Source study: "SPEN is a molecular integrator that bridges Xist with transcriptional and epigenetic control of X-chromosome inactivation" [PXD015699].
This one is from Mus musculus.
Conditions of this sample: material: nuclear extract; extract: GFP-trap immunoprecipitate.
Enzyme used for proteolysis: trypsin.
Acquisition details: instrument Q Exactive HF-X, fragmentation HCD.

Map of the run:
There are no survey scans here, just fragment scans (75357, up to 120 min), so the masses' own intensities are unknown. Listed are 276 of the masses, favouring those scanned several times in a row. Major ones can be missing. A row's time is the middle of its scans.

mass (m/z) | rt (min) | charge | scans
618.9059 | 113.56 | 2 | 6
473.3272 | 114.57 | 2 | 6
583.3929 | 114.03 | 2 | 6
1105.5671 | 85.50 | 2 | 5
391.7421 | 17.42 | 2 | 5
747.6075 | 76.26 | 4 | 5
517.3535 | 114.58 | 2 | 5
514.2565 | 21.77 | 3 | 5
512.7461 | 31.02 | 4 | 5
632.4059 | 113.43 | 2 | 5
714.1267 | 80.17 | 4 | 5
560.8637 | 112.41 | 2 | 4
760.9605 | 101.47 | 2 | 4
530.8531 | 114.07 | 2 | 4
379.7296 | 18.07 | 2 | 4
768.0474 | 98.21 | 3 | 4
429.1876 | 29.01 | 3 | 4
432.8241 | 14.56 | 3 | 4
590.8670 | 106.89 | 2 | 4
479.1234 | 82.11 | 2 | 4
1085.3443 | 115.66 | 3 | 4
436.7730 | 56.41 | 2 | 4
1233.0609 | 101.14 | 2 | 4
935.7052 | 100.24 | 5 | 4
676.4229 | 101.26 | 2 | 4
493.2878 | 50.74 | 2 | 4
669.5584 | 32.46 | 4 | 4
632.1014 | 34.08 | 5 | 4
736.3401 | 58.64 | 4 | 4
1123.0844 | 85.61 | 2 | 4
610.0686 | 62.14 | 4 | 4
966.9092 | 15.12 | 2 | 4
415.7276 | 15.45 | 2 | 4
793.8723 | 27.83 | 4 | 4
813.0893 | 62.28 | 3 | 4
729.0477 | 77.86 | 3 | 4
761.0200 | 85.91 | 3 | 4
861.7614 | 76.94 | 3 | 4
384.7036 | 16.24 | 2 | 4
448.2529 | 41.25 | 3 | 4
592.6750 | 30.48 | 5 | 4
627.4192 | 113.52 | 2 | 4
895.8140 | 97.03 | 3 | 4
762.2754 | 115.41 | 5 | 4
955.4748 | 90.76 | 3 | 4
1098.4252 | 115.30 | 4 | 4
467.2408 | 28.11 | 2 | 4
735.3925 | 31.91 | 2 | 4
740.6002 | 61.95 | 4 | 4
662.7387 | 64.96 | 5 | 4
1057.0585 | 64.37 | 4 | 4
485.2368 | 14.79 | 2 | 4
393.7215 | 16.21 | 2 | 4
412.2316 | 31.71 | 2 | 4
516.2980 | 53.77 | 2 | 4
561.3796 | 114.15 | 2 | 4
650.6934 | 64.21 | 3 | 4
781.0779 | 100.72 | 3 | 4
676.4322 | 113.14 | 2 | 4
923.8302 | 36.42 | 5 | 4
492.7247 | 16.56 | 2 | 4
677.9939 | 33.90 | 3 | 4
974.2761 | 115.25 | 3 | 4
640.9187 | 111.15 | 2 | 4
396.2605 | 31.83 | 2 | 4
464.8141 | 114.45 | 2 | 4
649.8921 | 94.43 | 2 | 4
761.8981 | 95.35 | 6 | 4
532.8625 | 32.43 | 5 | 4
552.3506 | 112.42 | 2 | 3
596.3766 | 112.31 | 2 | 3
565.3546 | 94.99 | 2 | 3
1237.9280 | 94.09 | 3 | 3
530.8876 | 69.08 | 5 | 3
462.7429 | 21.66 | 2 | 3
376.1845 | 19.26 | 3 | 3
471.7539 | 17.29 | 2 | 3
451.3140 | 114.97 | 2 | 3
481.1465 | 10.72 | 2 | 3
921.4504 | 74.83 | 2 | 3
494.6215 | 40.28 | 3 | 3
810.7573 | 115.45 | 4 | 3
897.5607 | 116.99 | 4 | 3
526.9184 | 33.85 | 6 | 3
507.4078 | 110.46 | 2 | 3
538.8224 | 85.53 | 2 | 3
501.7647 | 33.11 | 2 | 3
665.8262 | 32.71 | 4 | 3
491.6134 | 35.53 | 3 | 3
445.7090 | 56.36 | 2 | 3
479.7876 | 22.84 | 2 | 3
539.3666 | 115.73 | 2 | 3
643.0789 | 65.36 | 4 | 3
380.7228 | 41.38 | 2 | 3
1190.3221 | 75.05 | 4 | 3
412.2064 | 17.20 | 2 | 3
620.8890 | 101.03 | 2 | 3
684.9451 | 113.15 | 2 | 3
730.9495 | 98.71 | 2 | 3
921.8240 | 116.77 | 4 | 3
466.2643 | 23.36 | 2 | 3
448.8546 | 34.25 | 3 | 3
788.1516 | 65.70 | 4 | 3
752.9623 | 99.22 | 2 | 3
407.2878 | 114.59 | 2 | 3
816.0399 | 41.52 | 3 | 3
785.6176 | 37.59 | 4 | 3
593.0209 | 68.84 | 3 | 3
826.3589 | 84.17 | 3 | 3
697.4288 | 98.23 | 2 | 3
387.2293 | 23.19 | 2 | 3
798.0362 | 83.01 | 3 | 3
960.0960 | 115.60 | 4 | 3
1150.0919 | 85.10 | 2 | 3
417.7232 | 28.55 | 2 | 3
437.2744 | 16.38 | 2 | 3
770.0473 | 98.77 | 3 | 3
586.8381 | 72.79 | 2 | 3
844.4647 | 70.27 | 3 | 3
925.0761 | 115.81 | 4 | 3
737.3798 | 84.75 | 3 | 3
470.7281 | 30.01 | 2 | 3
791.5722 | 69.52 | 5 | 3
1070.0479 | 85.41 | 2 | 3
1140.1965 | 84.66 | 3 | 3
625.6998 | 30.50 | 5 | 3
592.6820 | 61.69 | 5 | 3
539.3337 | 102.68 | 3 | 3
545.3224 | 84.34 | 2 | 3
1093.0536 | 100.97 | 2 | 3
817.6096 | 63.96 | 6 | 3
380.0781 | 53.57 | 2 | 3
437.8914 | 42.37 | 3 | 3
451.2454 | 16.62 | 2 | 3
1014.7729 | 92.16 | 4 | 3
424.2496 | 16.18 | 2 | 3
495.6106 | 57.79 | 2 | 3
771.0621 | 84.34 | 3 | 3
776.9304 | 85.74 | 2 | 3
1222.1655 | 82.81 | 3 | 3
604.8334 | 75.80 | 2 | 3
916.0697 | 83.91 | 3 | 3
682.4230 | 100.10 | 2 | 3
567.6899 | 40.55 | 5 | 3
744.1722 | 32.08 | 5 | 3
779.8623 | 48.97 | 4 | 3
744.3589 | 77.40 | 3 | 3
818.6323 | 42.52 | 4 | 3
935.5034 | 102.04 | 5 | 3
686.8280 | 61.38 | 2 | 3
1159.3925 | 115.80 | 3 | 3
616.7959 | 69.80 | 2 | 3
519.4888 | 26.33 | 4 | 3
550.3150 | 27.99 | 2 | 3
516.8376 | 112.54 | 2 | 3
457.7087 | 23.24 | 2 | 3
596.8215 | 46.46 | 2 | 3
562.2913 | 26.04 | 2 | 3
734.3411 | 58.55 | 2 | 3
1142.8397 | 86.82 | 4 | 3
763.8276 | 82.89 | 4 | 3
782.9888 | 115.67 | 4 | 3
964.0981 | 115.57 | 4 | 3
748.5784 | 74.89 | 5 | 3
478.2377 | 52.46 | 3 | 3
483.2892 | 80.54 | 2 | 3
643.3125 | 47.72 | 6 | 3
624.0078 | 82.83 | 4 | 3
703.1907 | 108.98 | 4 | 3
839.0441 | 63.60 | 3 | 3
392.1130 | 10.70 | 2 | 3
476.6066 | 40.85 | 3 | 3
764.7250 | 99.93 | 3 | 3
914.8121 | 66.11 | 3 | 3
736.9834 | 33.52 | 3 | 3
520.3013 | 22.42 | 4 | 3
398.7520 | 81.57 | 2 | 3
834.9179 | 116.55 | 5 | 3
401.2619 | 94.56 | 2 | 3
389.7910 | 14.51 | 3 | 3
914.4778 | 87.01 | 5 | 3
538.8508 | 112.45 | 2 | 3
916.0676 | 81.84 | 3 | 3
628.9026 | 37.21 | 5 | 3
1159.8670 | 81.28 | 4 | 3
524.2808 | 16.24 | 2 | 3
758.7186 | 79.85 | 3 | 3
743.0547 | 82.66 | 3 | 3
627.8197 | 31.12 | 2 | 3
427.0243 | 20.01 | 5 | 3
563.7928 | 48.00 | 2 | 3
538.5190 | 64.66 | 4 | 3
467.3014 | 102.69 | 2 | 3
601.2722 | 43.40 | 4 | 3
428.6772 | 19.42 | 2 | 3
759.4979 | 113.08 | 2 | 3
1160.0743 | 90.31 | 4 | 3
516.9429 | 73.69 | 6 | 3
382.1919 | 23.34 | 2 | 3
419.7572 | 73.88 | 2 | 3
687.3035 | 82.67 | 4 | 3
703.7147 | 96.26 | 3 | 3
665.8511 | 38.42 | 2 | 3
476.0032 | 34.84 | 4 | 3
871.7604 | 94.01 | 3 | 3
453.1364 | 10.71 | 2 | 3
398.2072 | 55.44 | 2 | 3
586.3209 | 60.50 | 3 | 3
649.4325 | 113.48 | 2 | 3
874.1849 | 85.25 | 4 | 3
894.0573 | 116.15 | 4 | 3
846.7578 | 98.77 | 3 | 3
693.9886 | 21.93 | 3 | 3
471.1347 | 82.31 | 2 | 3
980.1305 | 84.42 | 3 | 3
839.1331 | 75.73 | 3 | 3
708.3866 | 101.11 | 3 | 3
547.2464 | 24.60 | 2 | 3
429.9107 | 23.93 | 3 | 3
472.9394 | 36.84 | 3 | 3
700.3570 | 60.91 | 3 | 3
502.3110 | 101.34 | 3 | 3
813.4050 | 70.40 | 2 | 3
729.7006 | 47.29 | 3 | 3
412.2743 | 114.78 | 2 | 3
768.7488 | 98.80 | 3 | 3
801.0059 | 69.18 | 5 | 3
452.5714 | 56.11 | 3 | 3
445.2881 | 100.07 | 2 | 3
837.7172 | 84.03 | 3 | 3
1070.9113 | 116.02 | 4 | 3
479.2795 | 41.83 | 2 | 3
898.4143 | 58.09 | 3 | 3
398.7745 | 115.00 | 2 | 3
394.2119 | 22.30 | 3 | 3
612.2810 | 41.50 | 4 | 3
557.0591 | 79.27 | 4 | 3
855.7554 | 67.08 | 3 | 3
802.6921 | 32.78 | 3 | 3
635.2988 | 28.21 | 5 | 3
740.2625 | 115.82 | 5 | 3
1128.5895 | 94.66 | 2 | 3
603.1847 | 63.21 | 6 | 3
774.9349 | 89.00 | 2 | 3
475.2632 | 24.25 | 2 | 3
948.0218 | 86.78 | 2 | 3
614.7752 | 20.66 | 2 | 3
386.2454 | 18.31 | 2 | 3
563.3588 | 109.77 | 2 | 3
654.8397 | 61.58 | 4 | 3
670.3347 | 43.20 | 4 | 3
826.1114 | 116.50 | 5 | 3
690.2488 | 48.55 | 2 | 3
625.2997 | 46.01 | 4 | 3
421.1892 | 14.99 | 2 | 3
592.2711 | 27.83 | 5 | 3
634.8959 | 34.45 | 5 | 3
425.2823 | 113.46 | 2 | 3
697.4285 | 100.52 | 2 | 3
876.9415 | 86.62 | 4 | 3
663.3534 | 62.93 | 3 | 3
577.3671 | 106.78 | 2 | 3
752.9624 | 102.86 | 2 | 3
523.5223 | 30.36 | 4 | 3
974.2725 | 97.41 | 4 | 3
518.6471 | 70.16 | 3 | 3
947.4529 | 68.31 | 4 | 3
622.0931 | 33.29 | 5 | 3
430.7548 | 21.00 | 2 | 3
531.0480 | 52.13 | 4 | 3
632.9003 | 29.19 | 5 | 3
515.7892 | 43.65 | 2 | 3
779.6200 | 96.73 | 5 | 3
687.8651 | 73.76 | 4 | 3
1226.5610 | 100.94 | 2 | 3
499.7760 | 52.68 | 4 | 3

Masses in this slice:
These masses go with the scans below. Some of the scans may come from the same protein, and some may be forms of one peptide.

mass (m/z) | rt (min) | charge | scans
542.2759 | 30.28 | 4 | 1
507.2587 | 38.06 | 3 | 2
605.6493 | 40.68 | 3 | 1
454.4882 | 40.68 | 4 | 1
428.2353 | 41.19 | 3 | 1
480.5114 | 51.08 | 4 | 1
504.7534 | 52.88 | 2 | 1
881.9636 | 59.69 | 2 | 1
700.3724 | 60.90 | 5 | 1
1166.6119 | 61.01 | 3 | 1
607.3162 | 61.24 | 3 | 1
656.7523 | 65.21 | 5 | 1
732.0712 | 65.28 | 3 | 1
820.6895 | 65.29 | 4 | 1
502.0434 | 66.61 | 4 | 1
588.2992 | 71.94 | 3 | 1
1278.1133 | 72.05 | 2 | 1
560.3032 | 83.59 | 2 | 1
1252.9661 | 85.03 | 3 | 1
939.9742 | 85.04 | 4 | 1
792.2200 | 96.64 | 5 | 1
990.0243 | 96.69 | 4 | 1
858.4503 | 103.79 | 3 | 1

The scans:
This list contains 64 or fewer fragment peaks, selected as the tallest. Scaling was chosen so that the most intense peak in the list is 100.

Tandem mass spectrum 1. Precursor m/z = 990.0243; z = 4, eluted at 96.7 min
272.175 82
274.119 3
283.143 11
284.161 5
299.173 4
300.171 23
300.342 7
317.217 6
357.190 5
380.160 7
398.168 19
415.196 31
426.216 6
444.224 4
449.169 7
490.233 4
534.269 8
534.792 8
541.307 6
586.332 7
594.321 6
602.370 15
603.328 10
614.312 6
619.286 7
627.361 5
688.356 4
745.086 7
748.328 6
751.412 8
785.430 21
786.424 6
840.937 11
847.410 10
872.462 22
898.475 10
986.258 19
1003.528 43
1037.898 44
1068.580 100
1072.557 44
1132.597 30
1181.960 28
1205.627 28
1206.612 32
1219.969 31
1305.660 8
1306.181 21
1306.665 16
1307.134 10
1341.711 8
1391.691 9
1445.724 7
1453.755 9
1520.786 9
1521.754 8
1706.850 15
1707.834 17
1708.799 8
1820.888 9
Sequence: WLDFGEVATQEALKLIHPIDNITFHPVSPVVNNSR (prob. 90%)
Ions assigned:
490.233: y(4)
785.430: y(7)
872.462: y(8)
1068.580: y(10)
534.792: y(10)++
1205.627: y(11)
603.328: y(11)++
1453.755: y(13)
840.937: y(15)++
898.475: y(16)++
1003.528: y(18)++
1132.597: y(31)+++
1219.969: y(33)+++
300.171: b(2)
415.196: b(3)
619.286: b(5)
748.328: b(6)
847.410: b(7)
594.321: y(11)-H2O++
272.175: a(2)
284.161: internal PVS
449.169: internal DFGE

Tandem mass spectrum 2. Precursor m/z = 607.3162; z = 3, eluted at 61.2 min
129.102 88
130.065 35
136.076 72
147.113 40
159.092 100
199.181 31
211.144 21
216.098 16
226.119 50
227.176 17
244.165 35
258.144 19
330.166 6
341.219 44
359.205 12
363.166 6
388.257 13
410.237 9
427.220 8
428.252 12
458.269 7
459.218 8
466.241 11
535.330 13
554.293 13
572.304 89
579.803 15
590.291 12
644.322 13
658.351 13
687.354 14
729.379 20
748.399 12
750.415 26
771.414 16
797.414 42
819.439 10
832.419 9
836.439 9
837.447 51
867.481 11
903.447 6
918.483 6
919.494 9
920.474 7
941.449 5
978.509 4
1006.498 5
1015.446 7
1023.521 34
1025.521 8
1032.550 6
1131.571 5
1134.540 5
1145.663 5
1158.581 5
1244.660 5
Sequence: KDASGLPQWSSQFLQK (prob. 99%)
Ions assigned:
147.113: y(1)
388.257: y(3)
750.415: y(6)
837.447: y(7)
1023.521: y(8)
459.218: b(5)
572.304: b(6)
797.414: b(8)
129.102: y(1)-H2O
258.144: y(2)-NH3
819.439: y(7)-H2O
1006.498: y(8)-NH3
226.119: b(2)-H2O
554.293: b(6)-H2O
211.144: internal LP
216.098: internal SQ
363.166: internal SQF
159.092: immonium W

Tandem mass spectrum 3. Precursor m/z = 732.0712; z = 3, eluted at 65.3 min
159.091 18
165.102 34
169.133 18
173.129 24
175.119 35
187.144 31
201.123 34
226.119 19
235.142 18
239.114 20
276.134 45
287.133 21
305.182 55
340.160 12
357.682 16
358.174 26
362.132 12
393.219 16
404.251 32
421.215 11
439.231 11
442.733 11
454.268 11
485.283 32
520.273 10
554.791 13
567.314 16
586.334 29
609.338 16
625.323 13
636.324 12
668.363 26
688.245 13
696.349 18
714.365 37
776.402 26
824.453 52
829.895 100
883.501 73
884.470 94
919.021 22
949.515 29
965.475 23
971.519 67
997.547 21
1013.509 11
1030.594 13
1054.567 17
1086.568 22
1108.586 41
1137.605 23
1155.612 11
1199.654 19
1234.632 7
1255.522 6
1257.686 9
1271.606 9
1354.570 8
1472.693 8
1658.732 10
Sequence: ATNAAPLDKILHGSVGYLTPR (prob. 90%)
Ions assigned:
175.119: y(1)
949.515: y(9)
1086.568: y(10)
1199.654: y(11)
883.501: y(16)++
919.021: y(17)++
287.133: b(3)
358.174: b(4)
235.142: y(4)-NH3++
340.160: b(4)-H2O
Probable second peptide in the scan: FQVTHTVALGTIGESNYHFGVTYVGTK [z=4] - b(2) 276.134, y(3) 305.182, y(4) 404.251, y(5) 567.314, y(6) 668.363, y(8) 824.453, y(9) 971.519, b(9) 997.547, b(10) 1054.567, y(10) 1108.586, b(11) 1155.612

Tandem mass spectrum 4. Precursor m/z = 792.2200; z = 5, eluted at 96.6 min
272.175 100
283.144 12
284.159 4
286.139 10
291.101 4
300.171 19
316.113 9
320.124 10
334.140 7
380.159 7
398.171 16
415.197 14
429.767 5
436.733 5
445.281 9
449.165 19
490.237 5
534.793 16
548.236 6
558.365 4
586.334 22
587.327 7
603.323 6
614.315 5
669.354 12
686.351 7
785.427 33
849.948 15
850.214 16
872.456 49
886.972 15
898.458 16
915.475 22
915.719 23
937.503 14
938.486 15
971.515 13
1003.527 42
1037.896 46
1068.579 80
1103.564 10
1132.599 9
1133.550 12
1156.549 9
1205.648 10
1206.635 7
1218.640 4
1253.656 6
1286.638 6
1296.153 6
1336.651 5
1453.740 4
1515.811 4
Same neutral mass as scan 1, in a different charge state and at about the same time. Shared peaks include that scan's y(8), y(10), y(10)++, y(11), y(11)++, y(16)++, y(18)++ and y(31)+++.
Sequence: WLDFGEVATQEALKLIHPIDNITFHPVSPVVNNSR (prob. 90%)
Ions assigned:
490.237: y(4)
785.427: y(7)
872.456: y(8)
436.733: y(8)++
1068.579: y(10)
534.793: y(10)++
1205.648: y(11)
603.323: y(11)++
898.458: y(16)++
1003.527: y(18)++
669.354: y(18)+++
1132.599: y(31)+++
300.171: b(2)
415.197: b(3)
272.175: a(2)
284.159: internal PVS
286.139: internal GEV
320.124: internal DFG
334.140: internal FGE
449.165: internal DFGE

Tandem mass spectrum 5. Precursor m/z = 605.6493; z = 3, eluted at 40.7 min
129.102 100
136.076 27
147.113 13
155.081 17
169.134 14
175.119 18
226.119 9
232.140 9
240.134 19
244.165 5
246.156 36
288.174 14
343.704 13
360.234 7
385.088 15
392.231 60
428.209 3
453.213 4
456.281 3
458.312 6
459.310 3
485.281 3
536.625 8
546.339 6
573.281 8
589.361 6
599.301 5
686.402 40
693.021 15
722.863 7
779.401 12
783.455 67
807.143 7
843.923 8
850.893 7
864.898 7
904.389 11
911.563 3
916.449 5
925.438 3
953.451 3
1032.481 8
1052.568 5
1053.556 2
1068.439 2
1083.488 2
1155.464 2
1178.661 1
Sequence: KEISDDSEKPPMILGR (prob. 99%)
Ions assigned:
175.119: y(1)
232.140: y(2)
458.312: y(4)
686.402: y(6)
343.704: y(6)++
783.455: y(7)
392.231: y(7)++
456.281: y(8)++
722.863: y(13)++
779.401: y(14)++
843.923: y(15)++
904.389: b(8)
1032.481: b(9)
240.134: b(2)-H2O

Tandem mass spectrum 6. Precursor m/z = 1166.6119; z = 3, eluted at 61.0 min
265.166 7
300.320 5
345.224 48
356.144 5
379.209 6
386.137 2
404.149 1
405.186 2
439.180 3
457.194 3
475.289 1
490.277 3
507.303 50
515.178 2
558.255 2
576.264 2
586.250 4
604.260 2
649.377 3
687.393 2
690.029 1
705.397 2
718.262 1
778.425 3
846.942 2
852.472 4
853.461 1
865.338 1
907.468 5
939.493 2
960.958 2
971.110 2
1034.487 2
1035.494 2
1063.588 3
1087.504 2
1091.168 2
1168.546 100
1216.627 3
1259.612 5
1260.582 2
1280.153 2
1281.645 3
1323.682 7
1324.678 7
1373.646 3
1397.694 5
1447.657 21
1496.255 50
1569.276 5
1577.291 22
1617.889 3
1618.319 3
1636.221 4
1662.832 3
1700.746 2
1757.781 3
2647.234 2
Sequence: none found

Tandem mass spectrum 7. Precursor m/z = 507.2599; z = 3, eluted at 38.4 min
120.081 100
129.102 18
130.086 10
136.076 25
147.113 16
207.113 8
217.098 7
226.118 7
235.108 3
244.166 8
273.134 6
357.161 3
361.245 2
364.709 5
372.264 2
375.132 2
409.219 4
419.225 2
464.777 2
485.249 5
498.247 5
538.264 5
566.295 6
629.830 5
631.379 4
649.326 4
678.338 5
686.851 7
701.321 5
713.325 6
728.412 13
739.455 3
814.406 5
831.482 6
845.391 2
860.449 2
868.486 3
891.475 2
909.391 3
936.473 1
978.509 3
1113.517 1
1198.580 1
Sequence: FNQNRPWSETIK (prob. 90%)
Ions assigned:
147.113: y(1)
361.245: y(3)
860.449: y(7)
629.830: y(10)++
686.851: y(11)++
129.102: y(1)-H2O
130.086: y(1)-NH3
120.081: immonium F

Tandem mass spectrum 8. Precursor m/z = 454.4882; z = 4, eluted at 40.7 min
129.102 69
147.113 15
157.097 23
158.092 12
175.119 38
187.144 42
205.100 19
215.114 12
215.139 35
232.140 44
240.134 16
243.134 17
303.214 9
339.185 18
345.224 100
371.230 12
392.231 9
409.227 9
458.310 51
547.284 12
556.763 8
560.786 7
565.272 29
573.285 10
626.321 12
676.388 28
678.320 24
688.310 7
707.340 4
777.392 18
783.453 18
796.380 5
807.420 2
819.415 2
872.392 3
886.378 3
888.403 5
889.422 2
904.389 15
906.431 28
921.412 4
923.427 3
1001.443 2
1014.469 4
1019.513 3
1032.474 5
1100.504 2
Same neutral mass as scan 5, in a different charge state and at about the same time. The peaks in common include that scan's b(8), b(9), y(1), y(2), y(4), y(7) and y(7)++.
Sequence: KEISDDSEKPPMILGR (prob. 99%)
Ions assigned:
175.119: y(1)
232.140: y(2)
345.224: y(3)
458.310: y(4)
783.453: y(7)
392.231: y(7)++
371.230: b(3)
573.285: b(5)
688.310: b(6)
904.389: b(8)
1032.474: b(9)
565.272: b(10)++
158.092: y(1)-NH3
215.114: y(2)-NH3
240.134: b(2)-H2O
886.378: b(8)-H2O
1014.469: b(9)-H2O
556.763: b(10)-NH3++
215.139: internal EI-CO
243.134: internal EI

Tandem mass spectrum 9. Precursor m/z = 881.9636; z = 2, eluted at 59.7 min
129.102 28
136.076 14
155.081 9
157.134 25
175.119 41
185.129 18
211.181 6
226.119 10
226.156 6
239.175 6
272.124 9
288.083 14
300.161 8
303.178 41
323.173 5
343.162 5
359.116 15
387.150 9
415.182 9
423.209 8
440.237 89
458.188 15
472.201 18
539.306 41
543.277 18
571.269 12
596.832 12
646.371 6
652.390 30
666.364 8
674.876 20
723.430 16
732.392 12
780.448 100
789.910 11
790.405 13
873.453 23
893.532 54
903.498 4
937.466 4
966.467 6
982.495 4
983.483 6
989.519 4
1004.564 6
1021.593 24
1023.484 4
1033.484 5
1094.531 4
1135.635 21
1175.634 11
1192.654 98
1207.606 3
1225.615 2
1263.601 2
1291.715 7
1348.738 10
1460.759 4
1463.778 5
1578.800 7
Sequence: ALDDGVGNQLGALVHQR (prob. 99%)
Ions assigned:
175.119: y(1)
303.178: y(2)
440.237: y(3)
539.306: y(4)
652.390: y(5)
723.430: y(6)
780.448: y(7)
893.532: y(8)
1021.593: y(9)
1135.635: y(10)
1192.654: y(11)
596.832: y(11)++
1291.715: y(12)
646.371: y(12)++
1348.738: y(13)
674.876: y(13)++
1463.778: y(14)
732.392: y(14)++
1578.800: y(15)
789.910: y(15)++
185.129: b(2)
415.182: b(4)
472.201: b(5)
571.269: b(6)
983.483: b(10)
1460.759: b(15)
423.209: y(3)-NH3
1004.564: y(9)-NH3
1175.634: y(11)-NH3
666.364: y(13)-NH3++
1023.484: b(11)-NH3
1207.606: b(13)-NH3
157.134: a(2)
543.277: a(6)
873.453: prec-NH3++
272.124: internal DGV
288.083: internal DDG
387.150: internal DDGV
790.405: y(15)++ iso1

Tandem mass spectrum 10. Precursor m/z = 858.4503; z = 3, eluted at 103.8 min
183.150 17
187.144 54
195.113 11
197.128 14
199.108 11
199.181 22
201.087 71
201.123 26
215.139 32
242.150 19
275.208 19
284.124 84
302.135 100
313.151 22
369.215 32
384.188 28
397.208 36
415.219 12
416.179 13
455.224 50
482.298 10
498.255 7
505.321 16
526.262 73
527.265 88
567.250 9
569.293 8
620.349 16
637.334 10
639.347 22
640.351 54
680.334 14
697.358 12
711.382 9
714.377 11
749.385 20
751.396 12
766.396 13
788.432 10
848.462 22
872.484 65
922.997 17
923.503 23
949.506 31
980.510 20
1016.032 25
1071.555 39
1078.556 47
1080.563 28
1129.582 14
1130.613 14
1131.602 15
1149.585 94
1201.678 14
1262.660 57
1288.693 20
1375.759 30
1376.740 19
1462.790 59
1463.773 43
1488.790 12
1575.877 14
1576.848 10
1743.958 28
Sequence: AETIQADTPALSLIAETVEDMVKK (prob. 99%)
Ions assigned:
275.208: y(2)
505.321: y(4)
620.349: y(5)
749.385: y(6)
848.462: y(7)
949.506: y(8)
1078.556: y(9)
1149.585: y(10)
1262.660: y(11)
1375.759: y(12)
1462.790: y(13)
1575.877: y(14)
788.432: y(14)++
1743.958: y(16)
872.484: y(16)++
922.997: y(17)++
980.510: y(18)++
1016.032: y(19)++
201.087: b(2)
302.135: b(3)
415.219: b(4)
1071.555: y(20)-NH3++
284.124: b(3)-H2O
397.208: b(4)-H2O
187.144: internal TI-CO
197.128: internal TI-H2O
199.108: internal TP
201.123: internal LS
215.139: internal TI
242.150: internal IQ
369.215: internal PALS
416.179: internal QADT
482.298: internal PALSL
923.503: y(17)++ iso1

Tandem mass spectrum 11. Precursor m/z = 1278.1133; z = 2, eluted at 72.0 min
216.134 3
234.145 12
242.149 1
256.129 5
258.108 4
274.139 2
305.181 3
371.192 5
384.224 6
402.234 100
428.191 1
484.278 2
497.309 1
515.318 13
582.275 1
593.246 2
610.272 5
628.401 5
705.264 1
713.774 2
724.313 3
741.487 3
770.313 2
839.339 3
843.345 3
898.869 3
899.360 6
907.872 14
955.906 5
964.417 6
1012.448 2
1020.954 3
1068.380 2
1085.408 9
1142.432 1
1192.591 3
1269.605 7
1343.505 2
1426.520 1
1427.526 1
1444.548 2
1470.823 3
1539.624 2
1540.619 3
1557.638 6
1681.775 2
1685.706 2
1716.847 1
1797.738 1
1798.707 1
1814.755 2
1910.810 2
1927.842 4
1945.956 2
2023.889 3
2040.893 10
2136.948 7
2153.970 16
Sequence: NGPGFHNDMDGNSTIQELLIPASK (prob. 99%)
Ions assigned:
234.145: y(2)
305.181: y(3)
402.234: y(4)
515.318: y(5)
628.401: y(6)
741.487: y(7)
1470.823: y(14)
1945.956: y(18)
1192.591: y(22)++
610.272: b(6)
724.313: b(7)
839.339: b(8)
1085.408: b(10)
1142.432: b(11)
1343.505: b(13)
1444.548: b(14)
1557.638: b(15)
1685.706: b(16)
843.345: b(16)++
1814.755: b(17)
907.872: b(17)++
1927.842: b(18)
964.417: b(18)++
2040.893: b(19)
1020.954: b(19)++
2153.970: b(20)
216.134: y(2)-H2O
384.224: y(4)-H2O
497.309: y(5)-H2O
593.246: b(6)-NH3
1068.380: b(10)-NH3
1427.526: b(14)-NH3
713.774: b(14)-H2O++
1539.624: b(15)-H2O
1540.619: b(15)-NH3
770.313: b(15)-H2O++
898.869: b(17)-H2O++
899.360: b(17)-NH3++
1910.810: b(18)-NH3
955.906: b(18)-NH3++
2023.889: b(19)-NH3
1012.448: b(19)-NH3++
2136.948: b(20)-NH3
582.275: a(6)
1269.605: prec-NH3++
242.149: internal IQ
256.129: internal PAS
258.108: internal QE
371.192: internal IQE
484.278: internal IQEL

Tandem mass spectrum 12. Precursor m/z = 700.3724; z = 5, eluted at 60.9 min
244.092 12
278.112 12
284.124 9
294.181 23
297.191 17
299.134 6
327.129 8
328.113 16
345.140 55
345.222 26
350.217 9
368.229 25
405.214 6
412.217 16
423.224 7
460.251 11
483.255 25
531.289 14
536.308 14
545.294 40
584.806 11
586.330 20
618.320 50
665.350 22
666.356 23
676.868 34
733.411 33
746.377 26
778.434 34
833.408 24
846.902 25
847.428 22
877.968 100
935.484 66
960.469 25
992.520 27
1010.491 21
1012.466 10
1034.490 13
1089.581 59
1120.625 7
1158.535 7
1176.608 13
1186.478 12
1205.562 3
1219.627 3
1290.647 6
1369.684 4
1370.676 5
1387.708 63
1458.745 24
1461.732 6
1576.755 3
Sequence: LHNK(+14.02)PTFSQTIALLNIYRNPQNSSQSADGLR (prob. 35%)
Ions assigned:
345.222: y(3)
460.251: y(4)
531.289: y(5)
618.320: y(6)
746.377: y(7)
833.408: y(8)
1034.490: y(10)
846.902: y(15)++
960.469: y(17)++
584.806: b(10)++
676.868: b(12)++
733.411: b(13)++
244.092: internal ADG

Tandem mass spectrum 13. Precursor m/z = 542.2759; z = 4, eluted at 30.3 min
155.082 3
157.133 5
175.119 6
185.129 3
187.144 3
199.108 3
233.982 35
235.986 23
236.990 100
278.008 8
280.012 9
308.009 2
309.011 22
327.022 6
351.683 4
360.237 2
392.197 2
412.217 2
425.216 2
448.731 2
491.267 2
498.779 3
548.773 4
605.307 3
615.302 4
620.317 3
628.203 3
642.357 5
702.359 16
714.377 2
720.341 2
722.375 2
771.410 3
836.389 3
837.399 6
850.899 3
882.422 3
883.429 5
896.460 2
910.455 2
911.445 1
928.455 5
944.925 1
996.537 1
Sequence: KELEDVHSAKTPEPNVNMK (prob. 90%)
Ions assigned:
392.197: y(3)
491.267: y(4)
605.307: y(5)
702.359: y(6)
351.683: y(6)++
928.455: y(8)
615.302: b(5)
714.377: b(6)
910.455: y(8)-H2O
911.445: y(8)-NH3

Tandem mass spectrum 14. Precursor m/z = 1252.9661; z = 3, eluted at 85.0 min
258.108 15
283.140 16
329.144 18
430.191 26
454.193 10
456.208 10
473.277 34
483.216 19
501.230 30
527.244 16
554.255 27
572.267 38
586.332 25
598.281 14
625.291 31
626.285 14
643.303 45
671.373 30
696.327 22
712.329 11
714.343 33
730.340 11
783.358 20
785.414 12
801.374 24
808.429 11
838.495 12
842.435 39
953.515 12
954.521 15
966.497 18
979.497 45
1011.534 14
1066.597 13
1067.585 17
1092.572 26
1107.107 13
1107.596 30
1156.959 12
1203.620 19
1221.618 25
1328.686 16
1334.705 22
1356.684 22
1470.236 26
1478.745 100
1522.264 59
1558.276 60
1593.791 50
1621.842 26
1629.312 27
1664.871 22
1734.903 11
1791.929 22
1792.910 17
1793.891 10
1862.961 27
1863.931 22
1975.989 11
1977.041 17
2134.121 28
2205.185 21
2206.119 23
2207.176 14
Sequence: ATQEAAAASPFGSYSLAGTLAESQILELHGNPTPTGAK (prob. 99%)
Ions assigned:
473.277: y(5)
671.373: y(7)
785.414: y(8)
842.435: y(9)
979.497: y(10)
1092.572: y(11)
1221.618: y(12)
1334.705: y(13)
1791.929: y(17)
1862.961: y(18)
2134.121: y(21)
2205.185: y(22)
1356.684: y(27)++
1478.745: y(29)++
1522.264: y(30)++
1792.910: y(36)++
430.191: b(4)
501.230: b(5)
572.267: b(6)
643.303: b(7)
714.343: b(8)
801.374: b(9)
1203.620: y(12)-H2O
1470.236: y(29)-NH3++
283.140: b(3)-H2O
483.216: b(5)-H2O
554.255: b(6)-H2O
625.291: b(7)-H2O
626.285: b(7)-NH3
696.327: b(8)-H2O
783.358: b(9)-H2O
258.108: internal QE
329.144: internal QEA

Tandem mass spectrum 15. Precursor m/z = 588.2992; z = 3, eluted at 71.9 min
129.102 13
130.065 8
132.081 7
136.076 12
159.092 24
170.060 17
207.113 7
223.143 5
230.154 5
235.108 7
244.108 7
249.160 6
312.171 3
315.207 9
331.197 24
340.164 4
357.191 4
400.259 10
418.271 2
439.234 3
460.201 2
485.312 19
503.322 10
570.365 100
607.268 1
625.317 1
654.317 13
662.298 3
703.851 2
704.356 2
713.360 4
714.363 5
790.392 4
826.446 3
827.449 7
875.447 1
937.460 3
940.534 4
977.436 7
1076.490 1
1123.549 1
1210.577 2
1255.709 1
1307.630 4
Sequence: WGLVPSWFKESDPSK (prob. 99%)
Ions assigned:
331.197: y(3)
662.298: y(6)
790.392: y(7)
937.460: y(8)
1123.549: y(9)
1210.577: y(10)
1307.630: y(11)
654.317: y(11)++
703.851: y(12)++
244.108: b(2)
357.191: b(3)
129.102: y(1)-H2O
460.201: internal KESD
159.092: immonium W
704.356: y(12)++ iso1

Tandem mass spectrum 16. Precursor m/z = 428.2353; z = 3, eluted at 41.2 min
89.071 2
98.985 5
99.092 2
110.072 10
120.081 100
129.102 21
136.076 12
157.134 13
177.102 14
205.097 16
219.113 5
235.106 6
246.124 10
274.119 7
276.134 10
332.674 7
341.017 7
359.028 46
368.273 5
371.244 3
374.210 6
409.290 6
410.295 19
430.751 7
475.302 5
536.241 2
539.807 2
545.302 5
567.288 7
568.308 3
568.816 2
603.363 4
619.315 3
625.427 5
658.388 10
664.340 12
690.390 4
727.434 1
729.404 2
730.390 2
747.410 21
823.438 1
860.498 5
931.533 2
Sequence: FGFAIGSQTARK (prob. 99%)
Ions assigned:
475.302: y(4)
603.363: y(5)
690.390: y(6)
747.410: y(7)
374.210: y(7)++
860.498: y(8)
430.751: y(8)++
931.533: y(9)
539.807: y(10)++
568.308: y(11)++
205.097: b(2)
129.102: y(1)-H2O
729.404: y(7)-H2O
730.390: y(7)-NH3
177.102: a(2)
219.113: internal FA
276.134: internal GFA
120.081: immonium F

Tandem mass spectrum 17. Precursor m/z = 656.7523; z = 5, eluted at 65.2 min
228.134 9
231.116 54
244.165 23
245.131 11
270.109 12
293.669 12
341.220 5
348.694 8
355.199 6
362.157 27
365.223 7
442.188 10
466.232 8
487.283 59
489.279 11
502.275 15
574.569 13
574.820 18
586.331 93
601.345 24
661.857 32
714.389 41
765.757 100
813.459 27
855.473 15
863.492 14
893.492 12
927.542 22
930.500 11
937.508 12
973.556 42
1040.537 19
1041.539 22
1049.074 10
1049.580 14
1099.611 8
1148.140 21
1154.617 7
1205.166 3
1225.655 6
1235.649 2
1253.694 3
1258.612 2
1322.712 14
Sequence: MVMIQDGPLPTGADKPLRITGDPFKVQQAR (prob. 90%)
Ions assigned:
502.275: y(4)
601.345: y(5)
365.223: y(6)++
973.556: y(8)
487.283: y(8)++
863.492: y(15)++
927.542: y(16)++
1049.074: y(19)++
1099.611: y(20)++
1148.140: y(21)++
765.757: y(21)+++
231.116: b(2)
362.157: b(3)
228.134: internal VQ
245.131: internal MI
270.109: internal DGP
1049.580: y(19)++ iso1

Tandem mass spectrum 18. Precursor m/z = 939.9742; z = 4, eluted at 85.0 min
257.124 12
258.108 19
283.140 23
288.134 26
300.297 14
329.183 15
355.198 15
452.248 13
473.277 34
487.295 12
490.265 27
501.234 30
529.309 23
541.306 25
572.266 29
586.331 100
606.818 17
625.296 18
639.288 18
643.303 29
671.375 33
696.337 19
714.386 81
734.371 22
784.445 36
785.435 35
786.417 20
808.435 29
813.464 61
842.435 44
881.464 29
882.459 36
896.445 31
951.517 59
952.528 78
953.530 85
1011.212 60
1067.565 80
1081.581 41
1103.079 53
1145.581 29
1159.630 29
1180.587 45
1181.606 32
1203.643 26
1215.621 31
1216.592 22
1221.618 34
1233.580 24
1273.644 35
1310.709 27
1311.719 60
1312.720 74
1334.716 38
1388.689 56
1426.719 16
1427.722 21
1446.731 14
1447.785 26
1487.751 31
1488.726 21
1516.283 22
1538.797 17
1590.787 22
Same neutral mass as scan 14, in a different charge state and at about the same time. The peaks in common include scan 14's b(5), b(6), b(7), y(5), y(7), y(9), y(12) and y(13).
Sequence: ATQEAAAASPFGSYSLAGTLAESQILELHGNPTPTGAK (prob. 90%)
Ions assigned:
473.277: y(5)
671.375: y(7)
842.435: y(9)
1221.618: y(12)
1334.716: y(13)
1447.785: y(14)
1067.565: y(21)++
1103.079: y(22)++
1159.630: y(23)++
501.234: b(5)
572.266: b(6)
643.303: b(7)
283.140: b(3)-H2O
625.296: b(7)-H2O
696.337: b(8)-H2O
329.183: internal SQI

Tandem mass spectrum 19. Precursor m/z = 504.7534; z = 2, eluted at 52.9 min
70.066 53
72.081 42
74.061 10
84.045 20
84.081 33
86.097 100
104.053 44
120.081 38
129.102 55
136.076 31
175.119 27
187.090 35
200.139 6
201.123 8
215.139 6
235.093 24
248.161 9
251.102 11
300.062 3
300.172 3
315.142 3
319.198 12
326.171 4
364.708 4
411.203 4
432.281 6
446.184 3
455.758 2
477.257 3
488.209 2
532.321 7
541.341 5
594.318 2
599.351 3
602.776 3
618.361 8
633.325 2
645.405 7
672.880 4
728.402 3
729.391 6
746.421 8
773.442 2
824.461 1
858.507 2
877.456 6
Sequence: MMQWLATK (prob. 99%)
Ions assigned:
248.161: y(2)
319.198: y(3)
432.281: y(4)
618.361: y(5)
746.421: y(6)
877.456: y(7)
129.102: y(1)-H2O
728.402: y(6)-H2O
729.391: y(6)-NH3
364.708: y(6)-H2O++
235.093: a(2)
446.184: internal MQW
74.061: immonium T
84.045: immonium Q-NH3
84.081: immonium K-NH3
86.097: immonium L/I
104.053: immonium M

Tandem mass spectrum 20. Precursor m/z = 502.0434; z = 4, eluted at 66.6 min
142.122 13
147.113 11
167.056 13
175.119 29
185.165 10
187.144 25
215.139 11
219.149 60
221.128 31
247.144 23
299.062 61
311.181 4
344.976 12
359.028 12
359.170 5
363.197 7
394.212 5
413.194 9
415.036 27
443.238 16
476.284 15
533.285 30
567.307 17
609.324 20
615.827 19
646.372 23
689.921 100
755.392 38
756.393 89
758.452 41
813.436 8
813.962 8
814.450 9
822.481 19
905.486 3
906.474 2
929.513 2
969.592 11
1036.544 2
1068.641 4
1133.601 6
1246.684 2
Sequence: ITFQHPGRVPLILNMIR (prob. 99%)
Ions assigned:
175.119: y(1)
533.285: y(4)
646.372: y(5)
969.592: y(8)
689.921: y(12)++
758.452: y(13)++
822.481: y(14)++
215.139: b(2)
567.307: b(10)++
813.962: y(14)-NH3++
187.144: a(2)
311.181: internal PGR
413.194: internal FQH

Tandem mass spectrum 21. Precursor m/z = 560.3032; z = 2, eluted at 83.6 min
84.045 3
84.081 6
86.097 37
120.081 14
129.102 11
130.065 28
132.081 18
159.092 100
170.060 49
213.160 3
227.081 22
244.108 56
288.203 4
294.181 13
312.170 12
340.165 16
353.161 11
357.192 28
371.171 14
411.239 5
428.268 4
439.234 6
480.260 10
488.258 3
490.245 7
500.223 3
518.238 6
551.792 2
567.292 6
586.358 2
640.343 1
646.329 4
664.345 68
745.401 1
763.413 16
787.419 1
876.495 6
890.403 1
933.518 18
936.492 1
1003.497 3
Relative to scan 15, this peptide measures about 643.28 Da lighter. Shared peaks include that scan's b(2) and b(3). Shifted by that mass: scan 15's y(8) to 294.181 (y(2) here), y(9) to 480.260 (y(3) here), y(10) to 567.292 (y(4) here), y(11) to 664.345 (y(5) here).
Sequence: WGLVPSWFK (prob. 99%)
Ions assigned:
294.181: y(2)
480.260: y(3)
567.292: y(4)
664.345: y(5)
763.413: y(6)
876.495: y(7)
933.518: y(8)
244.108: b(2)
357.192: b(3)
640.343: b(6)
129.102: y(1)-H2O
646.329: y(5)-H2O
745.401: y(6)-H2O
551.792: prec-NH3++
213.160: internal LV
353.161: internal PSW-H2O
371.171: internal PSW
518.238: internal PSWF
84.081: immonium K-NH3
86.097: immonium L/I
120.081: immonium F
159.092: immonium W

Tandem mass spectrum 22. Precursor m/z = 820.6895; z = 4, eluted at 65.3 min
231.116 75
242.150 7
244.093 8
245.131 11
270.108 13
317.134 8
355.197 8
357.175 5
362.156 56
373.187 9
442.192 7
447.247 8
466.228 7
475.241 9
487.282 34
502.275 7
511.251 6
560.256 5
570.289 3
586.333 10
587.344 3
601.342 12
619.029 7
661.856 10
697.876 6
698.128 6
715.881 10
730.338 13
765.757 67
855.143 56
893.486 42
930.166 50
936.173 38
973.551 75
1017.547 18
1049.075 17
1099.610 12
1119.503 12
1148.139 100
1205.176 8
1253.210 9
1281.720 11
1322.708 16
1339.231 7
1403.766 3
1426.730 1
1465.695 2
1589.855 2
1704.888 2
The same neutral mass as scan 17, at another charge and at about the same time. Shared peaks include scan 17's y(4), y(5), y(8), y(8)++, y(19)++, y(20)++, y(21)++ and y(21)+++.
Sequence: MVMIQDGPLPTGADKPLRITGDPFKVQQAR (prob. 90%)
Ions assigned:
502.275: y(4)
601.342: y(5)
973.551: y(8)
487.282: y(8)++
1049.075: y(19)++
1099.610: y(20)++
1148.139: y(21)++
765.757: y(21)+++
1253.210: y(23)++
1281.720: y(24)++
1339.231: y(25)++
231.116: b(2)
362.156: b(3)
475.241: b(4)
1017.547: b(19)++
447.247: a(4)
242.150: internal IQ
244.093: internal QD
245.131: internal MI
270.108: internal DGP
357.175: internal IQD
442.192: internal PTGAD
570.289: internal PTGADK

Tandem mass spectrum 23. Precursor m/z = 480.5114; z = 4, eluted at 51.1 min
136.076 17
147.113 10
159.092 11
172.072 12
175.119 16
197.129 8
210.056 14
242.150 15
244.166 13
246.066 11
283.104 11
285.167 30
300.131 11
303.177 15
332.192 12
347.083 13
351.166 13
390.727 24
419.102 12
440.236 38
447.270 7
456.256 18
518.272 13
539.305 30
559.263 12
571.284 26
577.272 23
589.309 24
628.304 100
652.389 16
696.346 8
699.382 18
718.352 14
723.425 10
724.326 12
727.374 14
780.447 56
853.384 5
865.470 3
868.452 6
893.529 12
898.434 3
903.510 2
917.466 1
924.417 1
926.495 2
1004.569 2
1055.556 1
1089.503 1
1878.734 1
Relative to scan 9, the neutral mass is about 156.10 Da heavier. The peaks in common include scan 9's y(1), y(2), y(3), y(4), y(5), y(6), y(7) and y(8). Moved by the same mass: scan 9's b(4) to 571.284 (b(5) here), b(5) to 628.304 (b(6) here), b(6) to 727.374 (b(7) here).
Sequence: RALDDGVGNQLGALVHQR (prob. 99%)
Ions assigned:
175.119: y(1)
303.177: y(2)
440.236: y(3)
539.305: y(4)
652.389: y(5)
723.425: y(6)
780.447: y(7)
390.727: y(7)++
893.529: y(8)
447.270: y(8)++
456.256: b(4)
571.284: b(5)
628.304: b(6)
727.374: b(7)
898.434: b(9)
285.167: y(2)-H2O
1004.569: y(9)-NH3
699.382: a(7)
172.072: internal GN
242.150: internal QL
300.131: internal GNQ
Probable second peptide in the scan: GREFSFEAWNAK [z=3] - y(1) 147.113, y(3) 332.192, y(4) 518.272, b(5) 577.272, y(5) 589.309, y(6) 718.352, b(7) 853.384, b(8) 924.417

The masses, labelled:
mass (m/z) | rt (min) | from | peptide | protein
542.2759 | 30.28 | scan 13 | KELEDVHSAKTPEPNVNMK | Elp4
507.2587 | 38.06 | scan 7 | FNQNRPWSETIK | Med1
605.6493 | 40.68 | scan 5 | KEISDDSEKPPMILGR | Zfp105
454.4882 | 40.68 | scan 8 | KEISDDSEKPPMILGR | Zfp105
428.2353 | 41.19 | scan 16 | FGFAIGSQTARK | Pcnp
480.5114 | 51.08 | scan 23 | RALDDGVGNQLGALVHQR | Fubp3
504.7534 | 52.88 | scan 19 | MMQWLATK | Hmces
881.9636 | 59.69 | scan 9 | ALDDGVGNQLGALVHQR | Fubp3
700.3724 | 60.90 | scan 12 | LHNK(+14.02)PTFSQTIALLNIYRNPQNSSQSADGLR (only a guess) | U2af1, if the peptide is right
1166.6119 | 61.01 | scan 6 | unknown | -
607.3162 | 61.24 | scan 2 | KDASGLPQWSSQFLQK | Hmces
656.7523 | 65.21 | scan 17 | MVMIQDGPLPTGADKPLRITGDPFKVQQAR | Fubp3
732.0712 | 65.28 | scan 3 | ATNAAPLDKILHGSVGYLTPR | Med1
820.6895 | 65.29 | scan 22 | MVMIQDGPLPTGADKPLRITGDPFKVQQAR | Fubp3
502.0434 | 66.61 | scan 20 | ITFQHPGRVPLILNMIR | Med1
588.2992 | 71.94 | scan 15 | WGLVPSWFKESDPSK | Hmces
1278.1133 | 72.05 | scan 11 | NGPGFHNDMDGNSTIQELLIPASK | Fubp3
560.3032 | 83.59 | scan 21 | WGLVPSWFK | Hmces
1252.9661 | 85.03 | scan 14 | ATQEAAAASPFGSYSLAGTLAESQILELHGNPTPTGAK | Zfp105
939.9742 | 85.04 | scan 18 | ATQEAAAASPFGSYSLAGTLAESQILELHGNPTPTGAK | Zfp105
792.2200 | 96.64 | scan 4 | WLDFGEVATQEALKLIHPIDNITFHPVSPVVNNSR | Hmces
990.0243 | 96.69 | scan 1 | WLDFGEVATQEALKLIHPIDNITFHPVSPVVNNSR | Hmces
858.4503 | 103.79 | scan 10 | AETIQADTPALSLIAETVEDMVKK | Med1

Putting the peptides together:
- Scans 1, 2, 4, 15, 19 and 21: 5 peptides of Abasic site processing protein HMCES (Hmces, Q8R1M0). These scans cover residues 75-89, 225-259, 286-293 and 305-320 of its 353 residues.
- Scans 3, 7, 10 and 20: 4 peptides of Mediator of RNA polymerase II transcription subunit 1 (Med1, Q925J9). These scans cover residues 27-38, 194-214, 396-412 and 515-538 of its 1575 residues.
- Scans 5, 8, 14 and 18: 2 peptides of Zinc finger protein 105 (Zfp105, G3X9I0). These scans cover residues 77-114 and 125-140 of its 524 residues.
- Scans 9, 11, 17, 22 and 23: 4 peptides of Far upstream element (FUSE) binding protein 3 (Fubp3, Q3TIX6). These scans cover residues 58-75, 150-173 and 196-225 of its 575 residues.